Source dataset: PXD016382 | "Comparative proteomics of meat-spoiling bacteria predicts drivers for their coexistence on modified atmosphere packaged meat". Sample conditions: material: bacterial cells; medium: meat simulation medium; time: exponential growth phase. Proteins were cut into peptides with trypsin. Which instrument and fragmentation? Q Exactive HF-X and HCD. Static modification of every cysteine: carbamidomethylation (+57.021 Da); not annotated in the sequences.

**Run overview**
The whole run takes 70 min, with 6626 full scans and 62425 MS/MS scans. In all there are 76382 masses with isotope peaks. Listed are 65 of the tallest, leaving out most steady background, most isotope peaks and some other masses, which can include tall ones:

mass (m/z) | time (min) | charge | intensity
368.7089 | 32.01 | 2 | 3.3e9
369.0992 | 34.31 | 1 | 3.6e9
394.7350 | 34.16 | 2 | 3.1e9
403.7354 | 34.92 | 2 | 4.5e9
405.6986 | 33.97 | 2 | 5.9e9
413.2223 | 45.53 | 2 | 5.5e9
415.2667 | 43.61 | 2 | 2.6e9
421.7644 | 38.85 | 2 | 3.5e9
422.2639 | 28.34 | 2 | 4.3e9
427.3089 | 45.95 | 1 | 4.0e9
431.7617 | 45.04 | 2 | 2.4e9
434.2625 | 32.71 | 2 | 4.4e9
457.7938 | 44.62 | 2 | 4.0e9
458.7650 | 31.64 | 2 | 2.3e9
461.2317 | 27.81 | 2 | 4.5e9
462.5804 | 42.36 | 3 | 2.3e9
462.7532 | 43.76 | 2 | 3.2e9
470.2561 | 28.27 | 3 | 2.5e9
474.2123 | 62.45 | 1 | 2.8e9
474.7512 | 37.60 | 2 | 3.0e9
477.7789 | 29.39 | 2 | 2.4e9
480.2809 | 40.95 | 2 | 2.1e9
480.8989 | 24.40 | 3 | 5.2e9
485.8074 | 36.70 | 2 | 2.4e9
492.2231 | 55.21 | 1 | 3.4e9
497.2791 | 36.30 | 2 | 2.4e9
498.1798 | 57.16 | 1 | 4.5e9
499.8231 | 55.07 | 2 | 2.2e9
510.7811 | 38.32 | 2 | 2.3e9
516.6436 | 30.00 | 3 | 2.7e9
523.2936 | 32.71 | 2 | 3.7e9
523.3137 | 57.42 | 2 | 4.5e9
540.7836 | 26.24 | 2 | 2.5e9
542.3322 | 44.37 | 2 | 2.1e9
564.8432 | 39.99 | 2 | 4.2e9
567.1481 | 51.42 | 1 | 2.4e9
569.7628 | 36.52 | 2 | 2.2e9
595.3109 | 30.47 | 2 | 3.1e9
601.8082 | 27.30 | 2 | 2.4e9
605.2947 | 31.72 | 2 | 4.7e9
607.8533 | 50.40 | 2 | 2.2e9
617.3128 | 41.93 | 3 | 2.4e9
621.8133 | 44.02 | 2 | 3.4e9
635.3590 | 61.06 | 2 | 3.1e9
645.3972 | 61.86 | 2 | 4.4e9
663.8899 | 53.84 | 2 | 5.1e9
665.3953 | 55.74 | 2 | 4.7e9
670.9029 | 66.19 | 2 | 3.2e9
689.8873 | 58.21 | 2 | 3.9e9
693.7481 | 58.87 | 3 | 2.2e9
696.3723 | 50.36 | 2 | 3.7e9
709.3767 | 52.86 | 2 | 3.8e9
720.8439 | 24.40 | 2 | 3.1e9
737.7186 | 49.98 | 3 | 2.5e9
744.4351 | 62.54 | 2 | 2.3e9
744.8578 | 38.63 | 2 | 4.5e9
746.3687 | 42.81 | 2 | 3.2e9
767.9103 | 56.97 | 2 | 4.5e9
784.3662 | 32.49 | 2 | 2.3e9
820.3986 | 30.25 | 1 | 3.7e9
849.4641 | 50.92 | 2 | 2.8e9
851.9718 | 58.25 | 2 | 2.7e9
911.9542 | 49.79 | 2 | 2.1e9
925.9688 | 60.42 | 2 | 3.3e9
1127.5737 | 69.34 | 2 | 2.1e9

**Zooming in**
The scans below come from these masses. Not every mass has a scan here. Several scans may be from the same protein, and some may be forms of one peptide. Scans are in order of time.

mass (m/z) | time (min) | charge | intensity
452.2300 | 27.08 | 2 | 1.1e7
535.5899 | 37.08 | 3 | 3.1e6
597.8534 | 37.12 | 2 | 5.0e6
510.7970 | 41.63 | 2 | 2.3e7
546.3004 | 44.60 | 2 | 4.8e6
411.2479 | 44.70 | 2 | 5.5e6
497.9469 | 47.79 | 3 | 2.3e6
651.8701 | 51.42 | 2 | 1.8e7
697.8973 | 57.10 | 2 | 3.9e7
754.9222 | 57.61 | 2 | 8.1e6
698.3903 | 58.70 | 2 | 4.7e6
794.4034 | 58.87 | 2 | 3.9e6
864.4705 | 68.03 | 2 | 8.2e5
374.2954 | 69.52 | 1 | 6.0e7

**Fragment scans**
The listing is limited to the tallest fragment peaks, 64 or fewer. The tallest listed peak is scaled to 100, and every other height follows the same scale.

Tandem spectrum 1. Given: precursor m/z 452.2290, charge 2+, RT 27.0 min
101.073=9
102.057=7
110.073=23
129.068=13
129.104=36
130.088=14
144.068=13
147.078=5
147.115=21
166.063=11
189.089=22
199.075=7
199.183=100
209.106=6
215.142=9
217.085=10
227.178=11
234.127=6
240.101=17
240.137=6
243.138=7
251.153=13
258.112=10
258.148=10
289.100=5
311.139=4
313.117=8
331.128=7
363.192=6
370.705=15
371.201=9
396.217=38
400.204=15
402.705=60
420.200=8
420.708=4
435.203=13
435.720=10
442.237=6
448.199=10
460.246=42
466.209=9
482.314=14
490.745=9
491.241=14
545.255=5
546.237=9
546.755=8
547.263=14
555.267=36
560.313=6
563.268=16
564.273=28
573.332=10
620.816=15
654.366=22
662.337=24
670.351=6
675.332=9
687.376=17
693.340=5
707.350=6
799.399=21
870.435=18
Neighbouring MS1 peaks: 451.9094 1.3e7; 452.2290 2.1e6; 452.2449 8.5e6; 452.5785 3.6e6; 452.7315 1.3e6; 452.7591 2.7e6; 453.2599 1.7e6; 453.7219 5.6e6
Possible sequences:
1. DTNLPSEK [99%]
Source protein: TIGR01457 family HAD-type hydrolase (RAK27_00065, A0AAW9K3X3)
Fragment matches:
- 102.057: immonium E
- 129.104: y1-H2O
- 130.088: y1-NH3
- 147.115: y1
- 189.089: a2
- 199.075: b2-H2O
- 217.085: b2
- 258.148: y2-H2O
- 313.117: b3-H2O
- 331.128: b3
- 363.192: y3
- 442.237: y4-H2O
- 460.246: y4
- 573.332: y5
- 670.351: y6-NH3
- 687.376: y6
Probably mixed in: LIEQAHVQCQK/3 at m/z 451.91, with b2 227.178, y4 563.268, y5 662.337, y6 799.399, y7 870.435

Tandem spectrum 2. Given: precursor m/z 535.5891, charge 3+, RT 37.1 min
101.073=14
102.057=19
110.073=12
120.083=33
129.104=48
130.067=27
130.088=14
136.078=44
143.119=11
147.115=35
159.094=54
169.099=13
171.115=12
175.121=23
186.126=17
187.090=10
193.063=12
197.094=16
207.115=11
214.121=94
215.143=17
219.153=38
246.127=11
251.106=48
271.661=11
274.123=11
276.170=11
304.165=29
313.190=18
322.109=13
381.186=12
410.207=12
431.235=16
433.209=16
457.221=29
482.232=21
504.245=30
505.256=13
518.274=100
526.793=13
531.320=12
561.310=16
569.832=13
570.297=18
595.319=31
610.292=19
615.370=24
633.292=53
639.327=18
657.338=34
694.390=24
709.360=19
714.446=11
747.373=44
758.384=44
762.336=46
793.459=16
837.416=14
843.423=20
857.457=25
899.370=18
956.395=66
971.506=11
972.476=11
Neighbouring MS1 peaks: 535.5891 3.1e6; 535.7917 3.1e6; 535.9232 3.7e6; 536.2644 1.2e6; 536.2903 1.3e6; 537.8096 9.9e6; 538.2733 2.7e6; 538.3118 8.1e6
Possible sequences:
1. GRNEISWEEAEER [99%]
Source protein: Replication restart protein PriA (priA, A0AAW9K0J3)
Fragment matches:
- 102.057: immonium E
- 159.094: immonium W
- 175.121: y1
- 304.165: y2
- 433.209: y3
- 457.221: b4
- 504.245: y4
- 633.292: y5
- 639.327: b6-H2O
- 657.338: b6
- 762.336: y6
- 843.423: b7

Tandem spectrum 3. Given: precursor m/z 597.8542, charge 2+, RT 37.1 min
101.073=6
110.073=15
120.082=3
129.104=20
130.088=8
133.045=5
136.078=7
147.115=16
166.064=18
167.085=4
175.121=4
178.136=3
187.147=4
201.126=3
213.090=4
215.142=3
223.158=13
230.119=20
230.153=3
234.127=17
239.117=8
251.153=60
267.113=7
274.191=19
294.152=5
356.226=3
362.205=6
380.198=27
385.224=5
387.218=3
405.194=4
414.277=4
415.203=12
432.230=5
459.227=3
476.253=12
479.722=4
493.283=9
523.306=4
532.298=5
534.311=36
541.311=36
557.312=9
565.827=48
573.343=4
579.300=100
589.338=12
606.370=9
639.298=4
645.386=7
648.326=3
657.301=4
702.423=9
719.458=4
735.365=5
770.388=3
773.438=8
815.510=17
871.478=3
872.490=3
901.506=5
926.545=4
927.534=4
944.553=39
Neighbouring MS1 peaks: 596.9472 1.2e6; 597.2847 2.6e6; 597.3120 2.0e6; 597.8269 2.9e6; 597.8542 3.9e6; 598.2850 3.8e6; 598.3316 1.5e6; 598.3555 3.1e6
Possible sequences:
1. LHELLINSQK [99%]
Source protein: Replication restart protein PriA (priA, A0AAW9K0J3)
Fragment matches:
- 101.073: immonium Q
- 110.073: immonium H
- 129.104: y1-H2O
- 130.088: y1-NH3
- 147.115: y1
- 223.158: a2
- 239.117: int. HE-CO
- 251.153: b2
- 267.113: int. HE
- 356.226: int. ELL
- 362.205: y3
- 380.198: b3
- 459.227: y4-NH3
- 476.253: y4
- 493.283: b4
- 541.311: y9²⁺
- 589.338: y5
- 606.370: b5
- 702.423: y6
- 719.458: b6
- 815.510: y7
- 926.545: y8-H2O
- 927.534: y8-NH3
- 944.553: y8

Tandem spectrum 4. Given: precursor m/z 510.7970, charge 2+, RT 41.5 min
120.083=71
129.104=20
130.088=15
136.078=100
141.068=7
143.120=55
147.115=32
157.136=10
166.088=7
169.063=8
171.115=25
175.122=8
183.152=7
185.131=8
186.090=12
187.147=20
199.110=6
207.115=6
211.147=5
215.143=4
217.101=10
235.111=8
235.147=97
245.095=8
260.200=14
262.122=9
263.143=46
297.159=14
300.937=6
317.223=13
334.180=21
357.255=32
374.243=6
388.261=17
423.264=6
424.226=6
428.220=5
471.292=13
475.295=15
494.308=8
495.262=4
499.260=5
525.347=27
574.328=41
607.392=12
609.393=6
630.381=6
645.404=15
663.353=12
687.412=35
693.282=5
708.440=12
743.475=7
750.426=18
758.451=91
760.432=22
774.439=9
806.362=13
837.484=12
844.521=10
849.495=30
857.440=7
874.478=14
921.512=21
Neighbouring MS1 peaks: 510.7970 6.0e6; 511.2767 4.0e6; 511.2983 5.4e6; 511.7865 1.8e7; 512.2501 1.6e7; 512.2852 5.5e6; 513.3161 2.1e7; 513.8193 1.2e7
Possible sequences:
1. VYAIGEAGLK [99%]
Source protein: TIGR01457 family HAD-type hydrolase (RAK27_00065, A0AAW9K3X3)
Fragment matches:
- 129.104: y1-H2O
- 130.088: y1-NH3
- 136.078: immonium Y
- 143.120: int. IG-CO
- 147.115: y1
- 157.136: int. AI-CO
- 171.115: int. IG
- 185.131: int. AI
- 207.115: int. YA-CO
- 235.111: int. YA
- 235.147: a2
- 260.200: y2
- 263.143: b2
- 317.223: y3
- 334.180: b3
- 388.261: y4
- 574.328: y6
- 687.412: y7
- 758.451: y8
- 874.478: b9
- 921.512: y9
Probably mixed in: ANETLAYLK/2 at m/z 511.79, with b2 186.090, y3 423.264, y5 607.392, y6 708.440, y7 837.484

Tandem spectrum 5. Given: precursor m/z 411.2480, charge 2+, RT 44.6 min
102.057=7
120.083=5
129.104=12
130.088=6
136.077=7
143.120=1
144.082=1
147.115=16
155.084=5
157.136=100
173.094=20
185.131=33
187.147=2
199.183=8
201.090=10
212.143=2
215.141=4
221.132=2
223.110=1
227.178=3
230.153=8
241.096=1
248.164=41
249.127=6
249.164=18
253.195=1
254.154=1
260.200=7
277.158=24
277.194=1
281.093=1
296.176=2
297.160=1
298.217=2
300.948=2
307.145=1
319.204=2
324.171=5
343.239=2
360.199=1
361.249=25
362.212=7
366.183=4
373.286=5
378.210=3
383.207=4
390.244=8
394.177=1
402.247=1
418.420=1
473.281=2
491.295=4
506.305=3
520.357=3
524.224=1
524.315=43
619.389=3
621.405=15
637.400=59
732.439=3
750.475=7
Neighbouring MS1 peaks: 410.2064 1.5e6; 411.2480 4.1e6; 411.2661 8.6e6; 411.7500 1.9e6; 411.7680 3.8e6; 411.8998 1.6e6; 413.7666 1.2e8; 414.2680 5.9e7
Possible sequences:
1. AETFLLK [98%]
Source protein: Replication restart protein PriA (priA, A0AAW9K0J3)
Fragment matches:
- 102.057: immonium E
- 120.083: immonium F
- 129.104: y1-H2O
- 130.088: y1-NH3
- 147.115: y1
- 173.094: a2
- 201.090: b2
- 260.200: y2
- 373.286: y3
- 402.247: p-H2O²⁺
- 520.357: y4
- 621.405: y5
- 732.439: y6-H2O

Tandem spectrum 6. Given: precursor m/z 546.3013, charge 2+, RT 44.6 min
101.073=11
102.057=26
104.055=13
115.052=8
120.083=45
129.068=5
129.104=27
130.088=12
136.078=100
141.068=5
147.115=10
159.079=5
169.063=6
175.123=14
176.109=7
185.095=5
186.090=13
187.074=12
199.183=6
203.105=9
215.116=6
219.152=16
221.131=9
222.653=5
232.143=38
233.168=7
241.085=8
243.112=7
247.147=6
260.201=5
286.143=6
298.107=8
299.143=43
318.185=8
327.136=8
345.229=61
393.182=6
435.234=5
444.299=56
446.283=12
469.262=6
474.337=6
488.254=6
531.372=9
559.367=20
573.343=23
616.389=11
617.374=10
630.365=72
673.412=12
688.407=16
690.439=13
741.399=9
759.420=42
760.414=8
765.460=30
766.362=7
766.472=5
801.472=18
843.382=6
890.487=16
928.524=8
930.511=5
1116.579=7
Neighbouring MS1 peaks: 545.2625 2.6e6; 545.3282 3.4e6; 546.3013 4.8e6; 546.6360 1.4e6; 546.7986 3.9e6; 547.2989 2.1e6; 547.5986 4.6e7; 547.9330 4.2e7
Possible sequences:
1. YYYQTIIK [98%]
Source protein: Replication restart protein PriA (priA, A0AAW9K0J3)
Fragment matches:
- 101.073: immonium Q
- 129.104: y1-H2O
- 130.088: y1-NH3
- 136.078: immonium Y
- 147.115: y1
- 260.201: y2
- 299.143: a2
- 327.136: b2
- 393.182: int. YQT
- 474.337: y4
- 765.460: y6
- 928.524: y7

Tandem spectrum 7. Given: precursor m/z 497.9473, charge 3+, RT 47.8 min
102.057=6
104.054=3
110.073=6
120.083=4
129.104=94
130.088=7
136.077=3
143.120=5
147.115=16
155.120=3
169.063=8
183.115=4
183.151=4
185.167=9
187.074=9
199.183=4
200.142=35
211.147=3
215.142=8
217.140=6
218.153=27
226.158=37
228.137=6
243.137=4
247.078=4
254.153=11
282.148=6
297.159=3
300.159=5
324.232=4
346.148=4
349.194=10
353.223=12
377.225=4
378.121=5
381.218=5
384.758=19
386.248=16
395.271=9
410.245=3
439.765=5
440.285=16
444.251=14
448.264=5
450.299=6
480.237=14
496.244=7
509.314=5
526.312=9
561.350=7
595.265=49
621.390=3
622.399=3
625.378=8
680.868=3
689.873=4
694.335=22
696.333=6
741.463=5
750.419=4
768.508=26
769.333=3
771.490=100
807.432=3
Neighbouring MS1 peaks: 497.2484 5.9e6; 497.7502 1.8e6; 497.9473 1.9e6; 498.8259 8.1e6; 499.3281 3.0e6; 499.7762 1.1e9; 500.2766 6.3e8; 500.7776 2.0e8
Possible sequences:
1. IEEELHALIPEAK [90%]
Source protein: Replication restart protein PriA (priA, A0AAW9K0J3)
Fragment matches:
- 102.057: immonium E
- 110.073: immonium H
- 129.104: y1-H2O
- 130.088: y1-NH3
- 147.115: y1
- 200.142: y2-H2O
- 215.142: a2
- 218.153: y2
- 243.137: b2
- 439.765: y8²⁺
- 444.251: y4
- 680.868: y12-H2O²⁺
- 689.873: y12²⁺
- 741.463: y7

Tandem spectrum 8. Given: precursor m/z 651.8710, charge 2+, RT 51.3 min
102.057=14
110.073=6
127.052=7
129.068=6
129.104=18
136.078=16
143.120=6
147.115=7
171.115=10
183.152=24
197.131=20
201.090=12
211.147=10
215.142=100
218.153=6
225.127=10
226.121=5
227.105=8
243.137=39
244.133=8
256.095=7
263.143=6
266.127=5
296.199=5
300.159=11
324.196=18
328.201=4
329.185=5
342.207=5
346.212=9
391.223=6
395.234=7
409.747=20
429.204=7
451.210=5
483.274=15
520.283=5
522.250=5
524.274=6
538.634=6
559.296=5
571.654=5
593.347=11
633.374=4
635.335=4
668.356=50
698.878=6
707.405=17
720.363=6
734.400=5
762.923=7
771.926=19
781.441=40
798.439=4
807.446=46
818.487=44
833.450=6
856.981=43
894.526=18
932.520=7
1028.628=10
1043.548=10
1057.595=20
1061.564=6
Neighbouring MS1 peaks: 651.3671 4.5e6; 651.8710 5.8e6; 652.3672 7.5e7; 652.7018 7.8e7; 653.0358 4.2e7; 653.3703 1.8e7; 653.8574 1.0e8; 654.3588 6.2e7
Possible sequences: unassigned

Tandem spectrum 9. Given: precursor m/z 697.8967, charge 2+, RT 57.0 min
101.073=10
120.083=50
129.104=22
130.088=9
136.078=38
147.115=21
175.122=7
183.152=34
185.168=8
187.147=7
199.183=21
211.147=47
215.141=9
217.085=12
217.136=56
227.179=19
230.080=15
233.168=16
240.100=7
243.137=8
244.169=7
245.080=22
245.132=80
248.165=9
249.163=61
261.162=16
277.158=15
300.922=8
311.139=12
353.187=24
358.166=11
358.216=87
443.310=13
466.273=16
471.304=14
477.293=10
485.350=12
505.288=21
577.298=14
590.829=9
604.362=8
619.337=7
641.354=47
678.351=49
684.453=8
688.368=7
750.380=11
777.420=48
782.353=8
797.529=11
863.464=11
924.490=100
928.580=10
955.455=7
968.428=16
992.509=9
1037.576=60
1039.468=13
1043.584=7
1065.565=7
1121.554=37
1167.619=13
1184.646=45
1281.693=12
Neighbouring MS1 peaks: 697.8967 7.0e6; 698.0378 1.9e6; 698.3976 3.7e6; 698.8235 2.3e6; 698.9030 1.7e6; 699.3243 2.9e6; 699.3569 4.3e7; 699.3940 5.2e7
Possible sequences:
1. IPFLFVTNNTTK [99%]
Source protein: TIGR01457 family HAD-type hydrolase (RAK27_00065, A0AAW9K3X3)
Fragment matches:
- 120.083: immonium F
- 129.104: y1-H2O
- 130.088: y1-NH3
- 147.115: y1
- 183.152: a2
- 211.147: b2
- 217.136: int. PF-CO
- 233.168: int. FL-CO
- 245.132: int. PF
- 248.165: y2
- 261.162: int. FL
- 358.216: b3
- 443.310: a4
- 471.304: b4
- 505.288: int. PFLF
- 577.298: y5
- 641.354: y11²⁺
- 678.351: y6
- 777.420: y7
- 924.490: y8
- 1037.576: y9
- 1167.619: y10-NH3
- 1184.646: y10
- 1281.693: y11

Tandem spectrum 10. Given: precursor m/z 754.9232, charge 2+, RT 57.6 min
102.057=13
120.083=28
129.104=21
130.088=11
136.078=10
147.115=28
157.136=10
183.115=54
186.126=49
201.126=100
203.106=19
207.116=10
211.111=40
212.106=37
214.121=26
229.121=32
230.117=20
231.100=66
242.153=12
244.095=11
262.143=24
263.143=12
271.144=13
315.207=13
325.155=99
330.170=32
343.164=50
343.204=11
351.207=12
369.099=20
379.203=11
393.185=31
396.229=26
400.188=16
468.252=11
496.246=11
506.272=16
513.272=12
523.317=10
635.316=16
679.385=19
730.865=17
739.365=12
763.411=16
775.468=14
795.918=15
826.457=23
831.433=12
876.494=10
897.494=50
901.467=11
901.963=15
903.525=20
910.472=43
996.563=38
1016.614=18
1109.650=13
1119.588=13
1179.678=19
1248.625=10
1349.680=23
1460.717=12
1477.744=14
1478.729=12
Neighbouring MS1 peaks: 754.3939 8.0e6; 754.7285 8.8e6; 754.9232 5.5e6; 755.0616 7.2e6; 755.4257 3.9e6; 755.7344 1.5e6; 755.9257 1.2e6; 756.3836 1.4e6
Possible sequences:
1. TEVYLQTIAETLK [90%]
Source protein: Replication restart protein PriA (priA, A0AAW9K0J3)
Fragment matches:
- 102.057: immonium E
- 129.104: y1-H2O
- 130.088: y1-NH3
- 136.078: immonium Y
- 147.115: y1
- 203.106: a2
- 231.100: b2
- 330.170: b3
- 775.468: y7
- 903.525: y8
- 1016.614: y9
- 1179.678: y10
Probably mixed in: VGNELVAFGTGIGFK/2 at m/z 754.91, with b3 271.144, y3 351.207, b4 400.188, b5 513.272, y7 679.385, y8 826.457, y9 897.494, y10 996.563, y11 1109.650

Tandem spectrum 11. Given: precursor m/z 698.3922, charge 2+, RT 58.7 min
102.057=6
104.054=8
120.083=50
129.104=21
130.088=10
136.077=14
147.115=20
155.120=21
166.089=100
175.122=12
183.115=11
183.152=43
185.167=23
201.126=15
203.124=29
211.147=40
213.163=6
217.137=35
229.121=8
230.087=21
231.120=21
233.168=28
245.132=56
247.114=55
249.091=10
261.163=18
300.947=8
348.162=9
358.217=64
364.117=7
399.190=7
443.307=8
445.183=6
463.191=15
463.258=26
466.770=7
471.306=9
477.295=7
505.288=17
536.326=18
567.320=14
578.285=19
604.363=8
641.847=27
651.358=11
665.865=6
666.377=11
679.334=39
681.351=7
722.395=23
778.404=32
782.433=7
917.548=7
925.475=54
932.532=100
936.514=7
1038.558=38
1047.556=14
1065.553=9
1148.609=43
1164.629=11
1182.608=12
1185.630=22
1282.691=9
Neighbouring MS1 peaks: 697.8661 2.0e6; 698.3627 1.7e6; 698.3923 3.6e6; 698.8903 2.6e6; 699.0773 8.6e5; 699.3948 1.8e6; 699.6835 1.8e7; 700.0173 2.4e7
Relative to scan 9, this peptide measures about 0.99 Da heavier. Recurring here: scan 9's b2, b3, b4 and y1. Moved by the same mass: scan 9's y5 to 578.285, y6 to 679.334, y7 to 778.404, y8 to 925.475, y9 to 1038.558.
Possible sequences:
1. IPFLFVTN[Deamidated]NTTK [95%]
Source protein: TIGR01457 family HAD-type hydrolase (RAK27_00065, A0AAW9K3X3)
Fragment matches:
- 120.083: immonium F
- 129.104: y1-H2O
- 130.088: y1-NH3
- 147.115: y1
- 183.152: a2
- 211.147: b2
- 358.217: b3
- 443.307: a4
- 463.258: y4
- 471.306: b4
- 505.288: int. PFLF
- 578.285: y5
- 641.847: y11²⁺
- 679.334: y6
- 778.404: y7
- 925.475: y8
- 1038.558: y9
- 1047.556: b9
- 1148.609: b10
- 1185.630: y10
- 1282.691: y11

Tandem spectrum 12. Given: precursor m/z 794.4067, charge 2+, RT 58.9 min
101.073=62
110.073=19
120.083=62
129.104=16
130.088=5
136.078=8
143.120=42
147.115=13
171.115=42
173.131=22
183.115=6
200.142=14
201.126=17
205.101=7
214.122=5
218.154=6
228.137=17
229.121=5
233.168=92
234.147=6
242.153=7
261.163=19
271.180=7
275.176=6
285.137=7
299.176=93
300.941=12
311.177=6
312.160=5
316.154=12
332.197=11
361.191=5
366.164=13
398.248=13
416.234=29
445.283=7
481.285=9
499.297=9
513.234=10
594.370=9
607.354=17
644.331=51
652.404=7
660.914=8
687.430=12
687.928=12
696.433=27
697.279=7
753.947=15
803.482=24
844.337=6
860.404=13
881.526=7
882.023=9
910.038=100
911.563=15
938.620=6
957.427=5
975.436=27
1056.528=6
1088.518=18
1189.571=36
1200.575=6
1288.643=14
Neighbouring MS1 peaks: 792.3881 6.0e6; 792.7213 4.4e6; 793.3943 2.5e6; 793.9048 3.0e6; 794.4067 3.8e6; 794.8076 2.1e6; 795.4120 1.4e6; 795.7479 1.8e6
Possible sequences:
1. GLQVTIDSEPMHFI at M+1 [99%]
Source protein: Replication restart protein PriA (priA, A0AAW9K0J3)
Fragment matches:
- 101.073: immonium Q
- 110.073: immonium H
- 120.083: immonium F
- 143.120: a2
- 171.115: b2
- 173.131: int. VT-CO
- 183.115: int. VT-H2O
- 200.142: int. QV-CO
- 201.126: int. VT
- 228.137: int. QV
- 229.121: int. ID
- 242.153: int. LQ
- 261.163: y2-H2O
- 271.180: a3
- 285.137: int. HF
- 299.176: b3
- 316.154: int. IDS
- 366.164: int. PMH
- 398.248: b4
- 416.234: y3
- 481.285: b5-H2O
- 499.297: b5
- 513.234: int. PMHF
- 594.370: b6-H2O
- 644.331: y5
- 860.404: y7
- 957.427: y8-H2O
- 975.436: y8
- 1088.518: y9
- 1189.571: y10
- 1288.643: y11

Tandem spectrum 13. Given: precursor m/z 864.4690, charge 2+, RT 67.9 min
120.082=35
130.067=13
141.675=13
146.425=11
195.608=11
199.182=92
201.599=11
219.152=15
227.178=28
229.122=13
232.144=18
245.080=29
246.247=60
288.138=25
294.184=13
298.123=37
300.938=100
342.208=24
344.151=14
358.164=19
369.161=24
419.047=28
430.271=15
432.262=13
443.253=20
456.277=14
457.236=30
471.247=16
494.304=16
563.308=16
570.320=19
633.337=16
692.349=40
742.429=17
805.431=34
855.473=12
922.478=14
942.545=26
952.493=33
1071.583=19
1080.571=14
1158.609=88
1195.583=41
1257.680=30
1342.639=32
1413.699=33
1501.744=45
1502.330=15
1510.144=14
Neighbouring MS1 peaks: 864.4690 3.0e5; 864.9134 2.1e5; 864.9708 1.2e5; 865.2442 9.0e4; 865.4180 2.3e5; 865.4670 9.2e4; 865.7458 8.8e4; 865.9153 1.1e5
Possible sequences:
1. LIDEVSESIFTSIFK [99%]
Source protein: Replication restart protein PriA (priA, A0AAW9K0J3)
Fragment matches:
- 120.082: immonium F
- 199.182: a2
- 227.178: b2
- 294.184: y2
- 342.208: b3
- 344.151: int. DEV
- 358.164: int. IDE
- 443.253: a4
- 457.236: int. IDEV
- 471.247: b4
- 494.304: y4
- 570.320: b5
- 742.429: y6
- 855.473: p-H2O²⁺
- 942.545: y8
- 1071.583: y9
- 1158.609: y10
- 1257.680: y11
- 1501.744: y13
Probably mixed in: EWAFDQFIEMTVGR/2 at m/z 864.92, with y2 232.144, y4 432.262, y6 692.349, y7 805.431, y10 1195.583, y12 1413.699

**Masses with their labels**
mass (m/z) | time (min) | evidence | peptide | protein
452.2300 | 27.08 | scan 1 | DTNLPSEK | TIGR01457 family HAD-type hydrolase (A0AAW9K3X3)
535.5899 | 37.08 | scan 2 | GRNEISWEEAEER | priA
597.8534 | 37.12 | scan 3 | LHELLINSQK | priA
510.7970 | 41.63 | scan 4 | VYAIGEAGLK | TIGR01457 family HAD-type hydrolase (A0AAW9K3X3)
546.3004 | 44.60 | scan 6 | YYYQTIIK | priA
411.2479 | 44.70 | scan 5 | AETFLLK | priA
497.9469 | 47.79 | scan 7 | IEEELHALIPEAK | priA
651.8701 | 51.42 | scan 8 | unassigned | -
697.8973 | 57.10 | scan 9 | IPFLFVTNNTTK | TIGR01457 family HAD-type hydrolase (A0AAW9K3X3)
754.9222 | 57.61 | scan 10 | TEVYLQTIAETLK | priA
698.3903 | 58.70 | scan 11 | IPFLFVTN[Deamidated]NTTK | TIGR01457 family HAD-type hydrolase (A0AAW9K3X3)
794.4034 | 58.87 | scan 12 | GLQVTIDSEPMHFI at M+1 | priA
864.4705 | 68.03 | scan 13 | LIDEVSESIFTSIFK | priA
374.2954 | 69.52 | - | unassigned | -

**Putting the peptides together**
- Scans 1, 4, 9 and 11: 3 peptides of TIGR01457 family HAD-type hydrolase (RAK27_00065, A0AAW9K3X3). These scans cover residues 36-47, 89-98 and 148-155 of its 254 residues.
- Scans 2, 3, 5, 6, 7, 10, 12 and 13: 8 peptides of Replication restart protein PriA (priA, A0AAW9K0J3). These scans cover residues 120-147, 288-294, 302-314, 568-580, 759-766, 777-786 and 791-804 of its 804 residues.